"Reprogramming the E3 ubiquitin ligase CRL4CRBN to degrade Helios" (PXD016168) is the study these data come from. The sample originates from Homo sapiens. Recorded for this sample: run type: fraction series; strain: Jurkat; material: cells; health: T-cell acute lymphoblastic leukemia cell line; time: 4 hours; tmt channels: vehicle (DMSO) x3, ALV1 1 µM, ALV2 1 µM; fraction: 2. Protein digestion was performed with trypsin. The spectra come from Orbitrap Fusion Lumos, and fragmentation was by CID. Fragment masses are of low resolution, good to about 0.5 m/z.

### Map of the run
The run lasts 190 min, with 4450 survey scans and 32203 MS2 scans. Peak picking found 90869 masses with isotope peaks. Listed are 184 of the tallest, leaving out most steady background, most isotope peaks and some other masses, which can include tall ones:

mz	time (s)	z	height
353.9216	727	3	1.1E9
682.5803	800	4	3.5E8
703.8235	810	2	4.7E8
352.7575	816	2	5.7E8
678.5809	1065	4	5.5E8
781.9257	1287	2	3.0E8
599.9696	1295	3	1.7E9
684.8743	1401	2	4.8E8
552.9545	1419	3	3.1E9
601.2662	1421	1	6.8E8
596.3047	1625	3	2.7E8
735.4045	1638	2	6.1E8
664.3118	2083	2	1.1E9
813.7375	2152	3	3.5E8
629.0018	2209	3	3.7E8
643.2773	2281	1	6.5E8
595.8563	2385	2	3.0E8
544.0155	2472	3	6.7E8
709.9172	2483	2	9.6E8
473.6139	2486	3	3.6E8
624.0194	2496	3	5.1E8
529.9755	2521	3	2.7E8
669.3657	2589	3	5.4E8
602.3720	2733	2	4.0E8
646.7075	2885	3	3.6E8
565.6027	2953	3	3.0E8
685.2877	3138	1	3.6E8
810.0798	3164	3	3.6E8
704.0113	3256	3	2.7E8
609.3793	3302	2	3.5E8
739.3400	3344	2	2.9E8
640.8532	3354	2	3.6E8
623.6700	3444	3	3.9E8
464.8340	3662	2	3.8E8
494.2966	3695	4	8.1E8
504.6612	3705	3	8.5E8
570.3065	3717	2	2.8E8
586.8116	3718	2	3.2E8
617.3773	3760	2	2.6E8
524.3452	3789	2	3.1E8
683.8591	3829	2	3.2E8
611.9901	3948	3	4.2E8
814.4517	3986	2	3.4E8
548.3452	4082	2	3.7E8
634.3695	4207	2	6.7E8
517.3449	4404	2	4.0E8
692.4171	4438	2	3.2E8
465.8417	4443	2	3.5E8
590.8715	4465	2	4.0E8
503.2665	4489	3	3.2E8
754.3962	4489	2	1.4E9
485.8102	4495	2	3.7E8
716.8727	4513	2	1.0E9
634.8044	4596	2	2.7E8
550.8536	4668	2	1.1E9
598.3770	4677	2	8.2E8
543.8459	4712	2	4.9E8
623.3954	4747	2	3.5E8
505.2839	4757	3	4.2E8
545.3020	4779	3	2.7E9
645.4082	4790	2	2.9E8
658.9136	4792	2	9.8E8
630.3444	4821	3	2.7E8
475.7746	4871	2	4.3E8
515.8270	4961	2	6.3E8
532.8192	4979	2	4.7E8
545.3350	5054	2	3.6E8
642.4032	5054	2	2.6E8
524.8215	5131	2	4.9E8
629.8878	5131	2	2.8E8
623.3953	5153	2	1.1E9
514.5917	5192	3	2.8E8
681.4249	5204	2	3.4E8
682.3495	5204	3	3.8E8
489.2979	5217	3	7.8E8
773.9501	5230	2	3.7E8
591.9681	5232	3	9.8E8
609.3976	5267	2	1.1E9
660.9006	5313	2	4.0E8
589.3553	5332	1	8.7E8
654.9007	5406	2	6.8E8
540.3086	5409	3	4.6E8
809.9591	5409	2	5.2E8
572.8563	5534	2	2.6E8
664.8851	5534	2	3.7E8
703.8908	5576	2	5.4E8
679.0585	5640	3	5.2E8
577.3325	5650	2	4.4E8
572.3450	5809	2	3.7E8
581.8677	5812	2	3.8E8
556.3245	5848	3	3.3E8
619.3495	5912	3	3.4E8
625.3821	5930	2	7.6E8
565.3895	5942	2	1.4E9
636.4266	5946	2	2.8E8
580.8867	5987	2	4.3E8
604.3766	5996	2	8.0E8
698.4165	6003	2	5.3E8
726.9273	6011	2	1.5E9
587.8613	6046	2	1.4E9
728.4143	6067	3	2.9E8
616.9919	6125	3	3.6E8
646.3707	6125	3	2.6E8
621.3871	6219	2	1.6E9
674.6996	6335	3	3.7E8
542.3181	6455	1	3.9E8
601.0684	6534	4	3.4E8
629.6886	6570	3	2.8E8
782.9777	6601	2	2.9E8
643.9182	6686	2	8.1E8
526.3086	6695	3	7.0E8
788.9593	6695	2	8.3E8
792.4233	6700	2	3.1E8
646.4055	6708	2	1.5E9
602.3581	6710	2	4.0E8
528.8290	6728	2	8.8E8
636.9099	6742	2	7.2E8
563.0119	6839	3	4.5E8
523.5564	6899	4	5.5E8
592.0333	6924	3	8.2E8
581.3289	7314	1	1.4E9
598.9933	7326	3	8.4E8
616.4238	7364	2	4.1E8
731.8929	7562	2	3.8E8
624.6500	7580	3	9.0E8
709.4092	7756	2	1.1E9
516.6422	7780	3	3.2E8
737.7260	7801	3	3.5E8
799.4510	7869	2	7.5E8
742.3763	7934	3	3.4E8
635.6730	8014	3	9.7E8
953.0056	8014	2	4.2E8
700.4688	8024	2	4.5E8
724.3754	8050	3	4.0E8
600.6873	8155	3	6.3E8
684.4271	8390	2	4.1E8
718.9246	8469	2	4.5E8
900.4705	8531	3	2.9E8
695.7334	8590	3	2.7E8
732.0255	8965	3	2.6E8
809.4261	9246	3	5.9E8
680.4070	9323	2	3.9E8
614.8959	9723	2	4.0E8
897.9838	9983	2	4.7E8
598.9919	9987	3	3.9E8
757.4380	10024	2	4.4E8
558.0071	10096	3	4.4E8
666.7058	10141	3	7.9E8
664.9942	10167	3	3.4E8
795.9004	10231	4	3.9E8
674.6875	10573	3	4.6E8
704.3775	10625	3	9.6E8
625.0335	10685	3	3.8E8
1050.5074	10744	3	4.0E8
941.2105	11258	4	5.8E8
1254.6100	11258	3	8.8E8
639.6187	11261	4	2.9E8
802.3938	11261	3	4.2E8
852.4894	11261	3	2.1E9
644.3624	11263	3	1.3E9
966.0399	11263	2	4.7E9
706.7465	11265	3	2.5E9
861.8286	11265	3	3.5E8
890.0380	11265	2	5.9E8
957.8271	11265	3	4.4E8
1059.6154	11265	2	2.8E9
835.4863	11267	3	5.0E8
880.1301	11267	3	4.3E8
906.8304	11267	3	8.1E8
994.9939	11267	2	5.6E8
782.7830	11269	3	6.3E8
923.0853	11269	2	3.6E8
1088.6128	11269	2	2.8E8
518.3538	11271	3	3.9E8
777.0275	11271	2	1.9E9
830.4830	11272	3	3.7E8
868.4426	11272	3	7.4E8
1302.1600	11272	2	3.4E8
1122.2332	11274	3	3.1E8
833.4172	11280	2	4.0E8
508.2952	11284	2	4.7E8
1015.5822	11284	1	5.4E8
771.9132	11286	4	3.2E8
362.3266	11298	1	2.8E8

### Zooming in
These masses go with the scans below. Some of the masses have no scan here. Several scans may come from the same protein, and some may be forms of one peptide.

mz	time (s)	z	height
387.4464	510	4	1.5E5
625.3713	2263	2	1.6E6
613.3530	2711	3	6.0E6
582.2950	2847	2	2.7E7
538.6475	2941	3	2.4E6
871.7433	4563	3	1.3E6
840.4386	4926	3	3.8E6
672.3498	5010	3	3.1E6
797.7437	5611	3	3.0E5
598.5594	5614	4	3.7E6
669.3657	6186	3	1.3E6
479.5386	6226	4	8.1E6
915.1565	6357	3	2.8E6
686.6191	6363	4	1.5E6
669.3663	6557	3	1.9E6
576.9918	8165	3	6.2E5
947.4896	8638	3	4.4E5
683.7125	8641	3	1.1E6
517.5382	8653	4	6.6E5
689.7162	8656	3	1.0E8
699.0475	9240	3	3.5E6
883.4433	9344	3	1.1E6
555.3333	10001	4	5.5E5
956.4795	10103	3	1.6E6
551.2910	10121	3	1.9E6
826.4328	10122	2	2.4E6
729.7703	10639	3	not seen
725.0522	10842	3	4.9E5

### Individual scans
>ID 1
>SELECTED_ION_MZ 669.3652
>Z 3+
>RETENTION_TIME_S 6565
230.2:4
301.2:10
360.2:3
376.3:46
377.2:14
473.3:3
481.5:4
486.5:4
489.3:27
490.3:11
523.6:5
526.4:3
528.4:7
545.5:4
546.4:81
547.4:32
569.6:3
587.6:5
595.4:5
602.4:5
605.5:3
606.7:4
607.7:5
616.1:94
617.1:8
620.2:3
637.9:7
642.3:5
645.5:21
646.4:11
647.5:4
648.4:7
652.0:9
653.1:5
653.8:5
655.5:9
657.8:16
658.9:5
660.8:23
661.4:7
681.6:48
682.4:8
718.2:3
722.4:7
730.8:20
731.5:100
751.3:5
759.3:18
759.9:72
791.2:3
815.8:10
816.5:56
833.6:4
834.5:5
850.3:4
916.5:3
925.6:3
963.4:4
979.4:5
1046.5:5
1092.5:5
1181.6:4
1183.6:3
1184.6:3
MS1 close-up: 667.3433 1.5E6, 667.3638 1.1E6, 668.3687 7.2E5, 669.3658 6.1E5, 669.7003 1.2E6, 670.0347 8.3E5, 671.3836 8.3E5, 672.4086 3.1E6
Likeliest peptide: [+229.1629]-APGM[+15.9949]NSLEQGMVGLK[+229.1629] - secure
From: YTH domain-containing family protein 1 (YTHDF1, Q9BYJ9)
Fragment assignments: 616.1 is b10^2, 546.4 is y3, 681.6 is b11^2, 376.3 is y1, 547.4 is y3 isotope, 489.3 is y2, 645.5 is y4, 730.8 is b12^2, 759.3 is b13^2, 377.2 is y1 isotope, 490.3 is y2 isotope, 646.4 is y4 isotope, 815.8 is b14^2, 301.2 is b1, 528.4 is y3-18, 833.6 is y6, 481.5 is y7^2, 606.7 is b10-18^2, 916.5 is b7

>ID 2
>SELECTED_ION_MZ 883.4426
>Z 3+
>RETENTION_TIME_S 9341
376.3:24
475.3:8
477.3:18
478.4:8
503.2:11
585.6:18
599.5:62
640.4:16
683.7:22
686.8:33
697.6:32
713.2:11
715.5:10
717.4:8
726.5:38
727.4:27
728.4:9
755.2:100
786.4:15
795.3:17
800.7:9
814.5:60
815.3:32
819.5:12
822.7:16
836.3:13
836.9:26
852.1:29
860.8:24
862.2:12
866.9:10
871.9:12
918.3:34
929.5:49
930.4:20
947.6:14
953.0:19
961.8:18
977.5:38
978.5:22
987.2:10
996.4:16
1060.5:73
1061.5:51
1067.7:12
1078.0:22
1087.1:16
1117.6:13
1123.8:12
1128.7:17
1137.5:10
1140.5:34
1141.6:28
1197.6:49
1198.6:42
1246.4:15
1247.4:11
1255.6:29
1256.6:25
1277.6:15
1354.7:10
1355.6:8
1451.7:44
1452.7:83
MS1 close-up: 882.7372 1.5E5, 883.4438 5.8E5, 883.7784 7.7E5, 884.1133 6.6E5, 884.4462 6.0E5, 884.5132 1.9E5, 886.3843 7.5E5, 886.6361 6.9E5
Likeliest peptide: [+229.1629]-WSPLSEMHPVDYYSSYTK[+229.1629] - secure
From: Arylsulfatase K (ARSK, Q6UWY0)
Fragment assignments: 755.2 is b11^2, 1060.5 is b7, 599.5 is b8^2, 814.5 is y5, 1061.5 is b7 isotope, 929.5 is b6, 1197.6 is b8, 1451.7 is y10, 1198.6 is b8 isotope, 977.5 is y6, 726.5 is y10^2, 918.3 is b13^2, 1140.5 is y7, 697.6 is b10^2, 815.3 is y5 isotope, 1255.6 is y8, 1141.6 is y7 isotope, 727.4 is y4, 1256.6 is y8 isotope, 860.8 is y12^2, 376.3 is y1, 683.7 is y15^3, 978.5 is y6 isotope, 930.4 is b6 isotope, 477.3 is y2, 961.8 is b14^2, 795.3 is y11^2, 640.4 is y3, 836.3 is b12^2, 503.2 is b2, 1137.5 is b17^2, 1354.7 is y9, 728.4 is y4 isotope, 475.3 is a2, 1355.6 is y9 isotope, 717.4 is y10-18^2

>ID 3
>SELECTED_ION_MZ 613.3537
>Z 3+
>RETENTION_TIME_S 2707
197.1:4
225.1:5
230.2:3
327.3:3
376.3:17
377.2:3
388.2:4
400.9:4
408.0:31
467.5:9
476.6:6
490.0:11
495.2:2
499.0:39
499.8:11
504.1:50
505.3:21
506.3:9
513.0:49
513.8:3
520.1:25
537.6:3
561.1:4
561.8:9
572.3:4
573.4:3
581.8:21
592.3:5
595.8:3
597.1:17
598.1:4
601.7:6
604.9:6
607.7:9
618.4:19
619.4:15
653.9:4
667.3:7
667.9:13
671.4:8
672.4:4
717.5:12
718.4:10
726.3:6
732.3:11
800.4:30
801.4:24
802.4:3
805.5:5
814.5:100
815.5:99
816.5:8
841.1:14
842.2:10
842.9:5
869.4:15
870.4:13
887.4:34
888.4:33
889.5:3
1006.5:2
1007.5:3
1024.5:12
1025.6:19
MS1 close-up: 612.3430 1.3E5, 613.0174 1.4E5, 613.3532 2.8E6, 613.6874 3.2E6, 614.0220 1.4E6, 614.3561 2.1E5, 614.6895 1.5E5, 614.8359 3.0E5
Likeliest peptide: [+229.1629]-SAPSVESHPVLEK[+229.1629] - secure
From: YTH domain-containing family protein 1 (YTHDF1, Q9BYJ9)
Fragment assignments: 814.5 is y5, 513.0 is b8^2, 887.4 is b7, 408.0 is y5^2, 800.4 is b6, 520.1 is y7^2, 505.3 is y2, 618.4 is y3, 376.3 is y1, 869.4 is b7-18, 1024.5 is b8, 717.5 is y4, 732.3 is b12^2, 467.5 is y6-18^2, 607.7 is precursor-18^3, 671.4 is b5, 667.3 is b11^2, 672.4 is b5 isotope, 400.9 is b6^2, 572.3 is b4, 388.2 is b2, 377.2 is y1 isotope, 1006.5 is b8-18

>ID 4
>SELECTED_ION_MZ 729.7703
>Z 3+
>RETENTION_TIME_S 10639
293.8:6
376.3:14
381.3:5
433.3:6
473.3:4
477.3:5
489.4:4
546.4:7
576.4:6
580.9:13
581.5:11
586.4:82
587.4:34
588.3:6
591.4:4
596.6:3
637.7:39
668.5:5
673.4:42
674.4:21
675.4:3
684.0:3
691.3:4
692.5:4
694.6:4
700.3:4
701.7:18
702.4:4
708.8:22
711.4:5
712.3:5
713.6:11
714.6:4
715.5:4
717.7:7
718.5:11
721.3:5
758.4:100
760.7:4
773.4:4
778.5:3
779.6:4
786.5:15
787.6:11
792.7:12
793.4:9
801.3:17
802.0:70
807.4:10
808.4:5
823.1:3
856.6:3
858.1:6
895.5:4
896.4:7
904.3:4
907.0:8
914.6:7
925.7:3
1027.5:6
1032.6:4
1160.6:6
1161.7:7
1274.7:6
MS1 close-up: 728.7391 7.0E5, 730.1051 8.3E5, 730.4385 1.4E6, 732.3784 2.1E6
Likeliest peptide: VPLAPITDPQQLQLSPLK[+229.1629] - secure
From: Ribonucleoside-diphosphate reductase subunit M2 (RRM2, P31350)
Fragment assignments: 758.4 is b14^2, 586.4 is y3, 673.4 is y4, 637.7 is b12^2, 587.4 is y3 isotope, 701.7 is b13^2, 801.3 is b15^2, 786.5 is y5, 376.3 is y1, 580.9 is b11^2, 807.4 is b8, 907.0 is b17^2, 914.6 is y6, 293.8 is y3^2, 1160.6 is b11, 381.3 is b4, 808.4 is b8 isotope, 591.4 is b6, 489.4 is y2, 1032.6 is b10

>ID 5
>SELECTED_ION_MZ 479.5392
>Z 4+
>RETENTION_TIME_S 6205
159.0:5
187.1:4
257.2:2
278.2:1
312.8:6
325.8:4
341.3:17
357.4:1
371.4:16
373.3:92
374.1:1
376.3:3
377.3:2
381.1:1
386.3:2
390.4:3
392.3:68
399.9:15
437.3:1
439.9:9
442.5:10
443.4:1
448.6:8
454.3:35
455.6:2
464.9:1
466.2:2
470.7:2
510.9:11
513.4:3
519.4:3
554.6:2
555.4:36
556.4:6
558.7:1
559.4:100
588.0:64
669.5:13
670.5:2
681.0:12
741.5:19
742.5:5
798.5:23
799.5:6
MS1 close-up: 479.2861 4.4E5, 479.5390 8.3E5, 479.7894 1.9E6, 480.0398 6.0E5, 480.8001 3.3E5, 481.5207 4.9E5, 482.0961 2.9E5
Likeliest peptide: [+229.1629]-VLLWGPAAVEHHK[+229.1629] - secure
From: Nucleolar pre-ribosomal-associated protein 1 (URB1, O60287)
Fragment assignments: 559.4 is y8^2, 373.3 is y8^3, 392.3 is y9^3, 588.0 is y9^2, 555.4 is b3, 454.3 is y10^3, 798.5 is b5, 741.5 is b4, 341.3 is y7^3, 371.4 is b4^2, 399.9 is b5^2, 681.0 is y10^2, 510.9 is y7^2, 442.5 is b2, 799.5 is b5 isotope, 556.4 is b3 isotope, 159.0 is imm W, 742.5 is b4 isotope, 325.8 is y3^2, 390.4 is y4^2, 376.3 is y1, 519.4 is b8^2, 513.4 is y2, 443.4 is b2 isotope

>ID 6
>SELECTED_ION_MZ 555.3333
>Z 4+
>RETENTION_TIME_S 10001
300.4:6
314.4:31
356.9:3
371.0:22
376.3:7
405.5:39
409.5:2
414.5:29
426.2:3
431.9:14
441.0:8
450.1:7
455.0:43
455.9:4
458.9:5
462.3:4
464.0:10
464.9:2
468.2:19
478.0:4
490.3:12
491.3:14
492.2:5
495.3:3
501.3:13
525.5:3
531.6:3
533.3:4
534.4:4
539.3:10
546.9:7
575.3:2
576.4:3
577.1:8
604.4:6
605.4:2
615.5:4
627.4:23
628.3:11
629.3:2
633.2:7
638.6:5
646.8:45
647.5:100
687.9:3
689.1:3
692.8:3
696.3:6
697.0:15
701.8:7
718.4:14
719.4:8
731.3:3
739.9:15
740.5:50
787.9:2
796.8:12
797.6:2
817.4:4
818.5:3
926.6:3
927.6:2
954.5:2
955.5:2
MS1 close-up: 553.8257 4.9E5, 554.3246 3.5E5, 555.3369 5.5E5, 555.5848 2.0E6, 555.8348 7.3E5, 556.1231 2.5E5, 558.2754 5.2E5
Likeliest peptide: [+229.1629]-IFHLSVPQIHVNLDK[+229.1629] - secure
From: A-kinase anchor protein 11 (AKAP11, Q9UKA4)
Fragment assignments: 740.5 is b4, 646.8 is y9^2, 314.4 is b3^2, 414.5 is b5^2, 627.4 is b3, 371.0 is b4^2, 468.2 is b10^3, 739.9 is y11^2, 718.4 is y4, 491.3 is y2, 431.9 is y9^3, 501.3 is b11^3, 490.3 is b2, 796.8 is y12^2, 628.3 is b3 isotope, 464.0 is b6^2, 539.3 is b12^3, 719.4 is y4 isotope, 376.3 is y1, 604.4 is y3, 492.2 is y2 isotope, 817.4 is y5, 818.5 is y5 isotope, 926.6 is b6, 605.4 is y3 isotope, 954.5 is y6

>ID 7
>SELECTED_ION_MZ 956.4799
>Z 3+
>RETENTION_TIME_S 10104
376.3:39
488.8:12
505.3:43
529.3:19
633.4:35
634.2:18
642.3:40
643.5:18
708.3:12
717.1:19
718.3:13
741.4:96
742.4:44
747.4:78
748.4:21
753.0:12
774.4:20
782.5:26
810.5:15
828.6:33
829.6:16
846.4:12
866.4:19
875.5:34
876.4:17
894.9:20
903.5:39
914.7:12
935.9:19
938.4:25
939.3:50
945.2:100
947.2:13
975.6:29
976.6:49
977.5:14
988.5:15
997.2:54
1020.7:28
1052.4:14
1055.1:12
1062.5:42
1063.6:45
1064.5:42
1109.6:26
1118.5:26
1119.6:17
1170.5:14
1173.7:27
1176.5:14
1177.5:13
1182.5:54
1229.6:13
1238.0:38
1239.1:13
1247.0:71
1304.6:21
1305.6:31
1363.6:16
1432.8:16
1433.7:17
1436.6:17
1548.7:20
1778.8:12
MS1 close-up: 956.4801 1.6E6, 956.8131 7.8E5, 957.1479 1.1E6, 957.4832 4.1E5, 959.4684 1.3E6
Likeliest peptide: [+229.1629]-WLIVSFSGGQQDDDNTQNQEK[+229.1629] - secure
From: Nucleolar pre-ribosomal-associated protein 1 (URB1, O60287)
Fragment assignments: 741.4 is b4, 747.4 is y4, 1247.0 is b20^2, 1182.5 is b19^2, 997.2 is b16^2, 976.6 is y6, 742.4 is b4 isotope, 505.3 is y2, 1062.5 is b7, 642.3 is b3, 903.5 is y14^2, 376.3 is y1, 633.4 is y3, 875.5 is y5, 828.6 is b5, 975.6 is b6, 1020.7 is y16^2, 1118.5 is b18^2, 782.5 is y11^2, 1304.6 is b10, 748.4 is y4 isotope, 774.4 is b12^2, 717.1 is b11^2, 529.3 is b2, 643.5 is b3 isotope, 634.2 is y3 isotope, 1433.7 is b11 isotope, 876.4 is y5 isotope, 1432.8 is b11, 829.6 is b5 isotope, 810.5 is b5-18, 1176.5 is b9, 977.5 is y6 isotope, 1170.5 is y19^2, 1177.5 is b9 isotope, 947.2 is y15^2, 1055.1 is y17-18^2, 846.4 is y12^2

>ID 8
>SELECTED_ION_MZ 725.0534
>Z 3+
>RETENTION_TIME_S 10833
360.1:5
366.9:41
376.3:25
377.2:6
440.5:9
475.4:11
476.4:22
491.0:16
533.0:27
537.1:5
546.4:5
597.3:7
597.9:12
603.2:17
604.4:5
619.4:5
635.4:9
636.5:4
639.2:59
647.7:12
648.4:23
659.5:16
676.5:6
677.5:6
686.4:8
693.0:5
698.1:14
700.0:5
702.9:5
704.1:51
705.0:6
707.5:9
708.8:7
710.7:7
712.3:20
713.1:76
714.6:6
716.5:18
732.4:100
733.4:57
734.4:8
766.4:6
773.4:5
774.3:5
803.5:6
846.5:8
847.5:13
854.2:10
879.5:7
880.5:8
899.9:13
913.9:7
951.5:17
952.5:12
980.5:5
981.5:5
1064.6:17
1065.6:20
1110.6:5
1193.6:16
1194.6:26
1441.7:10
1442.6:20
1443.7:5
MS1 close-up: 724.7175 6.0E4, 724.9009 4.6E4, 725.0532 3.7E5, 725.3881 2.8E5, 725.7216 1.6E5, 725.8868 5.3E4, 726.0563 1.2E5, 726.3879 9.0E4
Likeliest peptide: [+229.1629]-EFLFNAIETM[+15.9949]PC[+57.0215]VK[+229.1629] - secure
From: Ribonucleoside-diphosphate reductase subunit M2 (RRM2, P31350)
Fragment assignments: 732.4 is y4, 733.4 is y4 isotope, 704.1 is y10^2, 366.9 is y4^2, 533.0 is b7^2, 376.3 is y1, 476.4 is b6^2, 712.3 is b10-18^2, 1064.6 is b7, 951.5 is b6, 491.0 is y6^2, 1193.6 is b8, 647.7 is b9^2 or y9^2, 952.5 is b6 isotope, 475.4 is y2, 1441.7 is b10, 635.4 is y3, 880.5 is b5, 597.3 is b8^2, 879.5 is y5, 377.2 is y1 isotope, 766.4 is b4, 619.4 is b3, 546.4 is y7-18^2, 980.5 is y6, 636.5 is y3 isotope

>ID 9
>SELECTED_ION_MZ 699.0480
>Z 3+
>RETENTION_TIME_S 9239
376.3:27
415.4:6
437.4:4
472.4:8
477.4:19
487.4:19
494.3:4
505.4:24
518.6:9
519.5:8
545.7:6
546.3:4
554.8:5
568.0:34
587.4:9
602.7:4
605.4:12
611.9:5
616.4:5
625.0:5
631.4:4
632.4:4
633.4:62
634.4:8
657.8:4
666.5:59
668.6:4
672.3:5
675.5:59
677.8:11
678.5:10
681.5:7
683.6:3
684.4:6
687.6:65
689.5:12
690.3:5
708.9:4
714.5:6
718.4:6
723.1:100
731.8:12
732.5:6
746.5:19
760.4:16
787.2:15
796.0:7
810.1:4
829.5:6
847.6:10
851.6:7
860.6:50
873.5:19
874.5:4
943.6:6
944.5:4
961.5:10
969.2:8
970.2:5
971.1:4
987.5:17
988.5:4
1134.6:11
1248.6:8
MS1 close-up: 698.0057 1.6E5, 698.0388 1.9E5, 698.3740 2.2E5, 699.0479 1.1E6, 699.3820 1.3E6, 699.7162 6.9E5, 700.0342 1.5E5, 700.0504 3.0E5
Likeliest peptide: [+229.1629]-C[+57.0215]QLEINFNTLQT[+27.9949]K[+229.1629] - probable
From: Alpha-actinin-1 (ACTN1, P12814) (or a close relative)
Fragment assignments: 723.1 is b10-18^2, 633.4 is y3, 666.5 is b9-18^2, 675.5 is b9^2, 860.6 is b12^2, 568.0 is b7^2, 376.3 is y1, 505.4 is y2, 873.5 is b5, 487.4 is y2-18, 746.5 is y4, 987.5 is b6, 760.4 is b4, 787.2 is b11-18^2, 731.8 is b10^2, 1134.6 is b7, 847.6 is y5, 961.5 is y6, 1248.6 is b8, 634.4 is y3 isotope, 851.6 is b12-18^2, 796.0 is b11^2, 943.6 is y6-18, 829.5 is y5-18, 611.9 is y8^2, 625.0 is b8^2, 554.8 is y7^2, 874.5 is b5 isotope, 631.4 is b3, 494.3 is b6^2, 668.6 is y9^2, 988.5 is b6 isotope

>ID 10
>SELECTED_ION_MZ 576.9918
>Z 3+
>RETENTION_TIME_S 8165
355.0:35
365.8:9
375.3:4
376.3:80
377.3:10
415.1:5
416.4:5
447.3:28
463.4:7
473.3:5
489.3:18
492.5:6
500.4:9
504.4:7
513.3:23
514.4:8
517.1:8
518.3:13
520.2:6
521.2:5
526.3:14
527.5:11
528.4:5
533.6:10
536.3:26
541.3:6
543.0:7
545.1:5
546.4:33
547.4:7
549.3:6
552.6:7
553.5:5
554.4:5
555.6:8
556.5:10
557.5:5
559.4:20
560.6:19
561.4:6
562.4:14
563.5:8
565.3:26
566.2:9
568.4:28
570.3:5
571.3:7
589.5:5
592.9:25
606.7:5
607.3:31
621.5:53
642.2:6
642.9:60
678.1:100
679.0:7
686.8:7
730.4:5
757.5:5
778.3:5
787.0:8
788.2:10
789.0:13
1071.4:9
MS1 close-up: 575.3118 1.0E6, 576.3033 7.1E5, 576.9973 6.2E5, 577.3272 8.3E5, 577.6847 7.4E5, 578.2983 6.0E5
Likeliest peptide: no reliable match

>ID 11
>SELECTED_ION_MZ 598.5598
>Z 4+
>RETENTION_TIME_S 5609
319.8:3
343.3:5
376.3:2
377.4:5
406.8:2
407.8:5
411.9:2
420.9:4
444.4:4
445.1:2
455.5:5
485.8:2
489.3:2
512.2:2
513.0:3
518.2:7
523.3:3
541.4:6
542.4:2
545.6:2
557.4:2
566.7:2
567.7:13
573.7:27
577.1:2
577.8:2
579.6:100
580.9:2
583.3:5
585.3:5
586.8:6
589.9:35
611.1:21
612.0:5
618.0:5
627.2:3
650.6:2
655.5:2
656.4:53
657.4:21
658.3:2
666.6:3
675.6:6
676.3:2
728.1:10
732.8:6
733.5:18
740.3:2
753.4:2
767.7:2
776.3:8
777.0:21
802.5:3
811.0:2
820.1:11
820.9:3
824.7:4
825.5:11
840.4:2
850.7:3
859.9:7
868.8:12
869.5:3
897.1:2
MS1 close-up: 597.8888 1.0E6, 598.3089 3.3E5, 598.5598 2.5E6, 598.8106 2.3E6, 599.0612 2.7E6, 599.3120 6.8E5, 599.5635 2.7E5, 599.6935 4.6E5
Likeliest peptide: [+229.1629]-LPTDPSSDEPVFHISHIDR - secure
From: Intersectin-2 (ITSN2, Q9NZM3)
Fragment assignments: 579.6 is y15^3, 656.4 is b4, 611.1 is y10^2, 657.4 is b4 isotope, 868.8 is y15^2, 820.1 is y14^2, 776.3 is y13^2, 541.4 is b3, 343.3 is b1, 627.2 is y5, 542.4 is b3 isotope

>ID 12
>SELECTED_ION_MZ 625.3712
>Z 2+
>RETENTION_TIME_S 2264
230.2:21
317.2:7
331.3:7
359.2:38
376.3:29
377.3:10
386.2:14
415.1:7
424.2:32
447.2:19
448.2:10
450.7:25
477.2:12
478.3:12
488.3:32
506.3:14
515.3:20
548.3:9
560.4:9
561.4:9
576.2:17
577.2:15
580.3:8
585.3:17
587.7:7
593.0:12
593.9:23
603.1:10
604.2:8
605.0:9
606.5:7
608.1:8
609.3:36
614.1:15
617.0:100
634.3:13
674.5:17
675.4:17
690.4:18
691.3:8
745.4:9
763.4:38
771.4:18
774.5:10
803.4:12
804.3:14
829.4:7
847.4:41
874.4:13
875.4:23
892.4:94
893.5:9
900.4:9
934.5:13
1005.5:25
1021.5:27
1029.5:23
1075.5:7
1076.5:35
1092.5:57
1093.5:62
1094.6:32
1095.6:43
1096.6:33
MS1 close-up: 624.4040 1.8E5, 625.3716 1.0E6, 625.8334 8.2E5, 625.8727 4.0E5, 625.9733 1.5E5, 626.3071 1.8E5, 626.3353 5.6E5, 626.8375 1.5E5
Likeliest peptide: [+229.1629]-SC[+57.0215]VNLAK[+229.1629] - secure
From: Serine/threonine-protein kinase greatwall (MASTL, Q96GX5)
Fragment assignments: 376.3 is y1, 447.2 is y2, 690.4 is b4, 576.2 is b3, 674.5 is y4, 874.4 is b6, 477.2 is b2, 803.4 is b5, 377.3 is y1 isotope, 560.4 is y3, 548.3 is a3, 691.3 is b4 isotope, 317.2 is b1

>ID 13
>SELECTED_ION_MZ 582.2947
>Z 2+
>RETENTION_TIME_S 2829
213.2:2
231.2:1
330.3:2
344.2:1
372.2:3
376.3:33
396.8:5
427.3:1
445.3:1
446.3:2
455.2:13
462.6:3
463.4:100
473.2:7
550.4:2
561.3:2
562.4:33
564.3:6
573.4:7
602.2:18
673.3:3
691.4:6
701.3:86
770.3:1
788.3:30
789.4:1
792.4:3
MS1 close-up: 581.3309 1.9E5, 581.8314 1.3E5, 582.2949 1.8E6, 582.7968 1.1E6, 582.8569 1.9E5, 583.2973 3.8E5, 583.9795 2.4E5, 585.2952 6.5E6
Likeliest peptide: unidentified

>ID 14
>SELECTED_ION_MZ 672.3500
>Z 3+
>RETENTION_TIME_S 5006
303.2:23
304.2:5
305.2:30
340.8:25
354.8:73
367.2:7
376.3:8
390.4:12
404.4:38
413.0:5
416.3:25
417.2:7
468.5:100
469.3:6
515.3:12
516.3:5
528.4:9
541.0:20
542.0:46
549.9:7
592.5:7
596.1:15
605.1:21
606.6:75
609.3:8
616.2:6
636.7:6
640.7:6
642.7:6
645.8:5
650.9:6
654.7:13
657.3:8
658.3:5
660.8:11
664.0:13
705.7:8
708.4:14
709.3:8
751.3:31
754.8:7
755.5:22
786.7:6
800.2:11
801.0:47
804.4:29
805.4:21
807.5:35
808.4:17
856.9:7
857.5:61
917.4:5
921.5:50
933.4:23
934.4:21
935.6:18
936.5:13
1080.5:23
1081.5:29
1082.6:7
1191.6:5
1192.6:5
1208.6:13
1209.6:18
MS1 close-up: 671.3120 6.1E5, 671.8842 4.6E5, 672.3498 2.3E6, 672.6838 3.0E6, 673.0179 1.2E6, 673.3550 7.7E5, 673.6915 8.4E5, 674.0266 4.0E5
Likeliest peptide: [+229.1629]-HQNVVQFEEC[+57.0215]VLQR - secure
From: Serine/threonine-protein kinase 35 (STK35, Q8TDR2)
Fragment assignments: 468.5 is b6^2, 606.6 is b8^2, 354.8 is b4^2, 542.0 is b7^2, 404.4 is b5^2, 807.5 is b5, 751.3 is b10^2, 305.2 is b3^2, 804.4 is y6, 416.3 is y3, 933.4 is y7, 1080.5 is y8, 303.2 is y2, 605.1 is y9^2, 541.0 is y8^2, 808.4 is b5 isotope, 708.4 is b4, 1208.6 is y9, 654.7 is y10^2, 515.3 is y4, 800.2 is b11^2, 709.3 is b4 isotope, 609.3 is b3, 657.3 is y5-18, 417.2 is y3 isotope, 856.9 is b12^2, 367.2 is b1, 1191.6 is y9-17, 917.4 is b6-18, 1192.6 is y9-17 isotope, 516.3 is y4 isotope

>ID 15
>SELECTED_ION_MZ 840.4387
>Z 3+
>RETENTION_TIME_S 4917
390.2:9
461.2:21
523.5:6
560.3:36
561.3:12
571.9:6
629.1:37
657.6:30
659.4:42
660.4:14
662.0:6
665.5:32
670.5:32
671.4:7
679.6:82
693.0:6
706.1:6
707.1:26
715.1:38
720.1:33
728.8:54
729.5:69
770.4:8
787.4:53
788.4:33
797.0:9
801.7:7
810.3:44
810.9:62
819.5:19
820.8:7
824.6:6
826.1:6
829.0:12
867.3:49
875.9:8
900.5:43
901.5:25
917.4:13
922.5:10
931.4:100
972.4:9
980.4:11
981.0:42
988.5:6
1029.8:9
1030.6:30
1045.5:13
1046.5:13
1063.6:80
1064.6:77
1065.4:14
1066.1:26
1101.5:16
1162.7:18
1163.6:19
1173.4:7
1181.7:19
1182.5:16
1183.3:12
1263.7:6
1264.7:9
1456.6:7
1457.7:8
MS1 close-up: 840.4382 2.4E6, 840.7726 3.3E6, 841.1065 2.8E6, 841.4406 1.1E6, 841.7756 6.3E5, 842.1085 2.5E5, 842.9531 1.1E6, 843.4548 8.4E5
Likeliest peptide: [+229.1629]-RGPSGC[+57.0215]SGGPNTVYLQVVAAGSR - secure
From: Zinc phosphodiesterase ELAC protein 2 (ELAC2, Q9BQ52)
Fragment assignments: 931.4 is b7 or b16^2, 679.6 is b12^2, 1063.6 is y10, 728.8 is b13^2, 787.4 is y8, 867.3 is b15^2, 810.3 is b14^2, 900.5 is y9, 659.4 is y7, 629.1 is b11^2, 560.3 is y6, 788.4 is y8 isotope, 670.5 is b12-18^2, 901.5 is y9 isotope, 461.2 is y5, 1162.7 is y11, 1101.5 is b20^2, 660.4 is y7 isotope, 1045.5 is b9, 561.3 is y6 isotope, 980.4 is b17^2, 390.2 is y4, 770.4 is y8-17, 1456.6 is b13, 1173.4 is b22^2, 1263.7 is y12, 988.5 is b8, 571.9 is b10^2

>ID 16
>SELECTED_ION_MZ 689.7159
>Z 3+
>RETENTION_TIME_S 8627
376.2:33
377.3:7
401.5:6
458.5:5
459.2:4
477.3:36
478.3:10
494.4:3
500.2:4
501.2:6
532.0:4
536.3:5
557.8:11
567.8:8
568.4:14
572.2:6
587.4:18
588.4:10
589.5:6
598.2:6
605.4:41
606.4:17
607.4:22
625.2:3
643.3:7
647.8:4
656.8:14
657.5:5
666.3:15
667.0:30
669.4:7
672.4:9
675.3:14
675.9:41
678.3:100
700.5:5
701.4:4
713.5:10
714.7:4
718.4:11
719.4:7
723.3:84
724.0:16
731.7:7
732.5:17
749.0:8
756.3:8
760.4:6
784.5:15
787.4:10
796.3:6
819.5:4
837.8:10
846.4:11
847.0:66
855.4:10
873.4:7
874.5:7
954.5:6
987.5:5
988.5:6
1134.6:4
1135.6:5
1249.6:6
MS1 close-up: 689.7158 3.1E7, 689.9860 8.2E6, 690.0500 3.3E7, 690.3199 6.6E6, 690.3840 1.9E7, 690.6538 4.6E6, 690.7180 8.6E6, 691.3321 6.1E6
Compared with scan 9, the neutral mass is about 28.00 Da lighter. Shared peaks include that scan's b4, b5, b6, b6^2, b7, b7^2, b9^2 and y1. Shifted by that mass, divided by the ion's charge: scan 9's b12^2 to 846.4, y2 to 477.3, y3 to 605.4, y4 to 718.4, y5 to 819.5.
Likeliest peptide: [+229.1629]-C[+57.0215]QLEINFNTLQTK[+229.1629] - secure
From: Alpha-actinin-1 (ACTN1, P12814) (or a close relative)
Fragment assignments: 723.3 is b10-18^2, 605.4 is y3, 477.3 is y2, 376.2 is y1, 587.4 is y3-18, 606.4 is y3 isotope, 666.3 is b9-18^2, 675.3 is b9^2, 718.4 is y4, 846.4 is b12^2, 855.4 is b5-18, 478.3 is y2 isotope, 567.8 is b7^2, 873.4 is b5, 377.3 is y1 isotope, 719.4 is y4 isotope, 760.4 is b4, 501.2 is b2-17, 987.5 is b6, 700.5 is y4-18, 819.5 is y5, 500.2 is b2-18, 1134.6 is b7, 494.4 is b6^2

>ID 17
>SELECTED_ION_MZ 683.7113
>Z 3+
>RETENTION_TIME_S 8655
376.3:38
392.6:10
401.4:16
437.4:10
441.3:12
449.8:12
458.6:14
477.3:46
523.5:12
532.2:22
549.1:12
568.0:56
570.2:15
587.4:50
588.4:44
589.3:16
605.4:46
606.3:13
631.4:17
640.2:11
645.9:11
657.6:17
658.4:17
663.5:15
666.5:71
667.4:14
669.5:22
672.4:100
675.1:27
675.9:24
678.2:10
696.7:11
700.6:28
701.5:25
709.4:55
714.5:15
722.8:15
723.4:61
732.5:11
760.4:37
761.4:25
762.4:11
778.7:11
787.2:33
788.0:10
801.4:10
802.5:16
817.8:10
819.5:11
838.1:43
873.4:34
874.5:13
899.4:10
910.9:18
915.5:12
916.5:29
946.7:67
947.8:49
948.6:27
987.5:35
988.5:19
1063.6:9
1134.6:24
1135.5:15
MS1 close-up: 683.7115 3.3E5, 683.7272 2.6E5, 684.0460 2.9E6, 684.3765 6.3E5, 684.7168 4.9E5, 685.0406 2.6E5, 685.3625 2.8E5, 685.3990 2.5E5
Likeliest peptide: no peptide assigned

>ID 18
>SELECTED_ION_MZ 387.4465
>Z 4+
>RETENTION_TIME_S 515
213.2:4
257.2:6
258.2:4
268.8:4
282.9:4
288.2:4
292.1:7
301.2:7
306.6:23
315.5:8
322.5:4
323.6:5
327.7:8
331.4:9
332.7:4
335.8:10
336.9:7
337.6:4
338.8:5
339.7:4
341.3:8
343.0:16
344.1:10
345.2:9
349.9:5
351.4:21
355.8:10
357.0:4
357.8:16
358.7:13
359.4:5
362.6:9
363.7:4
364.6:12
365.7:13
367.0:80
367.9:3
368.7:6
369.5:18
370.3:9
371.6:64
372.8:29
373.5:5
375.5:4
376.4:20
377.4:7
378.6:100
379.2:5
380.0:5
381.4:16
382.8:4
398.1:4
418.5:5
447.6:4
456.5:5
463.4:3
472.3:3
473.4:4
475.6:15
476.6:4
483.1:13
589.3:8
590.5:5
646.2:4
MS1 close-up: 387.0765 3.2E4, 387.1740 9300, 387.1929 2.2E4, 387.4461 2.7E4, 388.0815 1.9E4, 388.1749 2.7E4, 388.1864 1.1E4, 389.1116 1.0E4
Likeliest peptide: no confident match

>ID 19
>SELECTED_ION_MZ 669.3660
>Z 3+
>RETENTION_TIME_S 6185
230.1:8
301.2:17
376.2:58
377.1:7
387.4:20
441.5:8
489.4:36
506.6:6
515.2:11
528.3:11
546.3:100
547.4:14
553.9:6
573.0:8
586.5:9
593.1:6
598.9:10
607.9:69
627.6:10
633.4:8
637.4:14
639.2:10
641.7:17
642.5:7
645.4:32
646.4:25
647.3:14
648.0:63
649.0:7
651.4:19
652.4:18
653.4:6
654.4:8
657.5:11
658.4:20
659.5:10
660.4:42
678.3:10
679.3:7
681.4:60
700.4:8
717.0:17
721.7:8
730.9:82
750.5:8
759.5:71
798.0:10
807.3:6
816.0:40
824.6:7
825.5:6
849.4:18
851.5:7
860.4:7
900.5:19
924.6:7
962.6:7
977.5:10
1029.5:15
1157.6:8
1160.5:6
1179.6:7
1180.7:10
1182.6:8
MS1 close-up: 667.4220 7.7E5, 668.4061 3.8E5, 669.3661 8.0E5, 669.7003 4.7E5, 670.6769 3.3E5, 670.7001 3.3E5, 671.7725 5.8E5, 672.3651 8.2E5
Same precursor as scan 1, but 6 min earlier. A modification may sit on another residue here, which would move the fragments between the two sites. Recurring here: scan 1's b11^2, b12^2, b13^2, b14^2, y1, y2, y3 and y4.
Likeliest peptide: [+229.1629]-APGMNSLEQGM[+15.9949]VGLK[+229.1629] - secure
From: YTH domain-containing family protein 1 (YTHDF1, Q9BYJ9)
Fragment assignments: 546.3 is y3, 730.9 is b12^2, 759.5 is b13^2, 607.9 is b10^2, 681.4 is b11^2, 376.2 is y1, 816.0 is b14^2, 489.4 is y2, 645.4 is y4, 900.5 is b7, 849.4 is y6, 301.2 is b1, 1029.5 is b8, 547.4 is y3 isotope, 528.3 is y3-18, 515.2 is b8^2, 977.5 is y7, 598.9 is b10-18^2, 1157.6 is b9, 700.4 is b5, 654.4 is y10^2, 750.5 is b13-18^2, 377.1 is y1 isotope, 553.9 is y8^2

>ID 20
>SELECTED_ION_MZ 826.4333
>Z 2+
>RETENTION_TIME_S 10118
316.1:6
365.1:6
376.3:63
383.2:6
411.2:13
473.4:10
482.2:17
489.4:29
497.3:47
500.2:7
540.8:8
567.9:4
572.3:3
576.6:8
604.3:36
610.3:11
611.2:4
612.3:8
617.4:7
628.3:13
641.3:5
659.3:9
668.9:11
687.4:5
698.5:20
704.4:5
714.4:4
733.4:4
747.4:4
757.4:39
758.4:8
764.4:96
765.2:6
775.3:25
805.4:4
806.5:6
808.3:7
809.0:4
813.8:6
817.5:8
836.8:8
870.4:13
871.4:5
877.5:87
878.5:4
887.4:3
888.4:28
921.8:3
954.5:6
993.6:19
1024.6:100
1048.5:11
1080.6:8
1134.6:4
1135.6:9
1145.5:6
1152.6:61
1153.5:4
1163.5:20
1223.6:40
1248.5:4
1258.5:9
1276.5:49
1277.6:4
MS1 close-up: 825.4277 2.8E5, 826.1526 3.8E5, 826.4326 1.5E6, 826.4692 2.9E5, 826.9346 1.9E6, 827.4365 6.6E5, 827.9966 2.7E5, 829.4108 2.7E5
Likeliest peptide: EGEIAQFLC[+57.0215]DIK[+229.1629] - secure
From: AH receptor-interacting protein (AIP, O00170)
Fragment assignments: 1024.6 is y6, 764.4 is y4, 877.5 is y5, 376.3 is y1, 1152.6 is y7, 1276.5 is b11, 1223.6 is y8, 757.4 is b7-18, 604.3 is y3, 489.4 is y2, 888.4 is b8, 775.3 is b7, 1163.5 is b10, 482.2 is b5-18, 628.3 is b6, 870.4 is b8-18, 411.2 is b4-18, 668.9 is y9^2, 1048.5 is b9, 610.3 is b6-18, 1258.5 is b11-18, 1135.6 is y7-17, 612.3 is y8^2, 817.5 is precursor-18^2, 500.2 is b5, 765.2 is y4 isotope, 1145.5 is b10-18, 316.1 is b3, 878.5 is y5 isotope, 1277.6 is b11 isotope, 1248.5 is a11, 733.4 is y10^2, 1134.6 is y7-18, 1153.5 is y7 isotope

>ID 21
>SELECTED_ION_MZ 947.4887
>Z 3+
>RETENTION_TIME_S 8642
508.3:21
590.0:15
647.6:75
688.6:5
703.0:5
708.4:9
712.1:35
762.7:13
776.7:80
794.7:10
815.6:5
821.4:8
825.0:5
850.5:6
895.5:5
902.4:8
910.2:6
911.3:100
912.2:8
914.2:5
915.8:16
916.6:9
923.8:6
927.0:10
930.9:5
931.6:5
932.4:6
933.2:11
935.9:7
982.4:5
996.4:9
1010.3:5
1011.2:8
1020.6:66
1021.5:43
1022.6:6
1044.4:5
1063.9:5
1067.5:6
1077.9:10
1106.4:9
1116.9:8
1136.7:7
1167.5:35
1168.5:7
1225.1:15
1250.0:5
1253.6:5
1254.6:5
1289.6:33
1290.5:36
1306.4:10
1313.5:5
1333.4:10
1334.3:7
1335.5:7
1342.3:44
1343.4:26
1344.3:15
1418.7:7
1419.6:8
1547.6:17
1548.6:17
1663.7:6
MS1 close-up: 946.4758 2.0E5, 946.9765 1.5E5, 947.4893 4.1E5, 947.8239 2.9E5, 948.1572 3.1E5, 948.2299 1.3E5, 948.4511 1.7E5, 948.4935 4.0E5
Likeliest peptide: [+229.1629]-YDTVLK[+229.1629]DEEPGDGLYGWTAPR - secure
From: G patch domain-containing protein 1 (GPATCH1, Q9BRR8)
Fragment assignments: 911.3 is b12^2, 776.7 is b9^2, 647.6 is b7^2, 1020.6 is y9, 1021.5 is y9 isotope, 712.1 is b8^2 or y17^3, 1167.5 is y19^2, 1289.6 is y12, 508.3 is b2, 1548.6 is y14 isotope, 1547.6 is y14, 590.0 is b6^2, 1225.1 is y20^2, 1077.9 is b15^2, 996.4 is b14^2, 708.4 is b4, 1106.4 is b16^2, 821.4 is b5, 1116.9 is y18^2, 1418.7 is y13, 850.5 is y7, 825.0 is b10^2, 1250.0 is b18^2

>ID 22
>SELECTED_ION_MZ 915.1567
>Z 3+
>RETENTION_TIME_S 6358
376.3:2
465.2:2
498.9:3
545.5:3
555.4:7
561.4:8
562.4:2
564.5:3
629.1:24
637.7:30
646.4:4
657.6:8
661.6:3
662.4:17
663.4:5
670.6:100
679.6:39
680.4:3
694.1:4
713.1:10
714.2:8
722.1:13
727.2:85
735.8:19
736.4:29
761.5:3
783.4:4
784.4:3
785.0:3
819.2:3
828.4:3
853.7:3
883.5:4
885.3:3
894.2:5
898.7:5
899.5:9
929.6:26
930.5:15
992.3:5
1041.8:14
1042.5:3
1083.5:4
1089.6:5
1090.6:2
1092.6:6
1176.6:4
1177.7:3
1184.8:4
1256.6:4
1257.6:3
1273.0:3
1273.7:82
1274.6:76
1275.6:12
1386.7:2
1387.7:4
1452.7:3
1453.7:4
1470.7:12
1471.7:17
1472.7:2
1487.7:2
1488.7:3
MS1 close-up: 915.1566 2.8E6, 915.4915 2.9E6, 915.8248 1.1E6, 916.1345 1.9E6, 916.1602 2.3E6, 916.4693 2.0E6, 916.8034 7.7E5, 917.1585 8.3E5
Likeliest peptide: [+229.1629]-VSMVHGSSLETLPSC[+57.0215]PAVTGQK[+229.1629] - secure
From: A-kinase anchor protein 11 (AKAP11, Q9UKA4)
Fragment assignments: 670.6 is b11-18^2, 727.2 is b12-18^2 or y19-18^3, 1273.7 is y10, 1274.6 is y10 isotope, 679.6 is b11^2, 637.7 is y10^2, 929.6 is y7, 629.1 is b10^2, 662.4 is y4, 930.5 is y7 isotope, 1041.8 is b18^2, 1470.7 is b12, 561.4 is y3, 663.4 is y4 isotope, 1089.6 is y8, 783.4 is b5, 1176.6 is y9, 1184.8 is b21^2, 646.4 is b4, 564.5 is b9^2, 1177.7 is y9 isotope, 761.5 is y5, 545.5 is y8^2, 1487.7 is y12, 1386.7 is y11, 562.4 is y3 isotope, 376.3 is y1, 1090.6 is y8 isotope

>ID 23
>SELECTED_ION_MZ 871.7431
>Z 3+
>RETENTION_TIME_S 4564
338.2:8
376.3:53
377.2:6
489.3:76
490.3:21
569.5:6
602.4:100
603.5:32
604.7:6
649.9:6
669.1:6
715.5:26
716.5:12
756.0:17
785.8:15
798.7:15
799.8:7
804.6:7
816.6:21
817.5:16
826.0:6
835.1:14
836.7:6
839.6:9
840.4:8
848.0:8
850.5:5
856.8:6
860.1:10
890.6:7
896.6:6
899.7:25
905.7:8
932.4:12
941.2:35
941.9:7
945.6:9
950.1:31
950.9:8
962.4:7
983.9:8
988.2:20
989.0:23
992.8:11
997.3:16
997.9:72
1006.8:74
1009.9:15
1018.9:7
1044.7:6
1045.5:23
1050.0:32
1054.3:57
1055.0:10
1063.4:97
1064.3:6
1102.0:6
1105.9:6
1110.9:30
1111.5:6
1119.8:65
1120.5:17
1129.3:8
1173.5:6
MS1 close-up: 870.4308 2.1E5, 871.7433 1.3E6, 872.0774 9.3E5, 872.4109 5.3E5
Likeliest peptide: SDGPPAAC[+57.0215]DAHQC[+57.0215]DDAETILLK[+229.1629] - secure
From: Nucleolar pre-ribosomal-associated protein 1 (URB1, O60287)
Fragment assignments: 602.4 is y3, 1063.4 is b20^2, 489.3 is y2, 1006.8 is b19^2, 1119.8 is b21^2, 376.3 is y1, 603.5 is y3 isotope, 950.1 is b18^2, 715.5 is y4, 899.7 is b17^2, 490.3 is y2 isotope, 816.6 is y5, 1120.5 is y18-17^2 or y18-18^2, 997.3 is b19-18^2, 1009.9 is y15^2, 835.1 is b16^2, 716.5 is y4 isotope, 945.6 is y6, 1129.3 is y18^2, 377.2 is y1 isotope

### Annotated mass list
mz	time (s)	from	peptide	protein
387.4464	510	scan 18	no label	-
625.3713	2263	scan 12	[+229.1629]-SC[+57.0215]VNLAK[+229.1629]	MASTL
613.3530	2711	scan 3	[+229.1629]-SAPSVESHPVLEK[+229.1629]	YTHDF1
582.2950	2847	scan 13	no label	-
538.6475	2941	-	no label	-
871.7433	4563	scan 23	SDGPPAAC[+57.0215]DAHQC[+57.0215]DDAETILLK[+229.1629]	URB1
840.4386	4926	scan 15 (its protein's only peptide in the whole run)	[+229.1629]-RGPSGC[+57.0215]SGGPNTVYLQVVAAGSR	ELAC2 (rests on one peptide)
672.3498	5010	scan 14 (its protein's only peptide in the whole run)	[+229.1629]-HQNVVQFEEC[+57.0215]VLQR	STK35 (rests on one peptide)
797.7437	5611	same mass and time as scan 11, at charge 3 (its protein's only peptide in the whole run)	[+229.1629]-LPTDPSSDEPVFHISHIDR	ITSN2 (rests on one peptide)
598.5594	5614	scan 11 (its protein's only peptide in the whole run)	[+229.1629]-LPTDPSSDEPVFHISHIDR	ITSN2 (rests on one peptide)
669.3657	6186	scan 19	[+229.1629]-APGMNSLEQGM[+15.9949]VGLK[+229.1629]	YTHDF1
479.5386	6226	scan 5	[+229.1629]-VLLWGPAAVEHHK[+229.1629]	URB1
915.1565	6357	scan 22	[+229.1629]-VSMVHGSSLETLPSC[+57.0215]PAVTGQK[+229.1629]	AKAP11
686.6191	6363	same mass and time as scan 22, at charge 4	[+229.1629]-VSMVHGSSLETLPSC[+57.0215]PAVTGQK[+229.1629]	AKAP11
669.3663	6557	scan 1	[+229.1629]-APGM[+15.9949]NSLEQGMVGLK[+229.1629]	YTHDF1
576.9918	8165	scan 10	no label	-
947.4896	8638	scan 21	[+229.1629]-YDTVLK[+229.1629]DEEPGDGLYGWTAPR	GPATCH1
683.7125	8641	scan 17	no label	-
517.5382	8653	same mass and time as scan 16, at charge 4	[+229.1629]-C[+57.0215]QLEINFNTLQTK[+229.1629]	ACTN1 (or a close relative)
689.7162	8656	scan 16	[+229.1629]-C[+57.0215]QLEINFNTLQTK[+229.1629]	ACTN1 (or a close relative)
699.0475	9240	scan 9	[+229.1629]-C[+57.0215]QLEINFNTLQT[+27.9949]K[+229.1629]	ACTN1 (or a close relative)
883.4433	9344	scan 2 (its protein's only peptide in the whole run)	[+229.1629]-WSPLSEMHPVDYYSSYTK[+229.1629]	ARSK (rests on one peptide)
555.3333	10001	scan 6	[+229.1629]-IFHLSVPQIHVNLDK[+229.1629]	AKAP11
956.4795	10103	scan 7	[+229.1629]-WLIVSFSGGQQDDDNTQNQEK[+229.1629]	URB1
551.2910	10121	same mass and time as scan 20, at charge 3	EGEIAQFLC[+57.0215]DIK[+229.1629]	AIP
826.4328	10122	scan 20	EGEIAQFLC[+57.0215]DIK[+229.1629]	AIP
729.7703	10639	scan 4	VPLAPITDPQQLQLSPLK[+229.1629]	RRM2
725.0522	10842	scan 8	[+229.1629]-EFLFNAIETM[+15.9949]PC[+57.0215]VK[+229.1629]	RRM2

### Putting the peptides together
- Scans 1, 3 and 19: 2 peptides of YTH domain-containing family protein 1 (YTHDF1, Q9BYJ9). These scans cover residues 177-191 and 358-370 of its 559 residues.
- Scans 4 and 8: 2 peptides of Ribonucleoside-diphosphate reductase subunit M2 (RRM2, P31350). These scans cover residues 6-23 and 191-204 of its 389 residues.
- Scans 5, 7 and 23: 3 peptides of Nucleolar pre-ribosomal-associated protein 1 (URB1, O60287). These scans cover residues 534-555, 1389-1409 and 1563-1575 of its 2271 residues.
- Scans 6 and 22: 2 peptides of A-kinase anchor protein 11 (AKAP11, Q9UKA4). These scans cover residues 1012-1033 and 1632-1646 of its 1901 residues.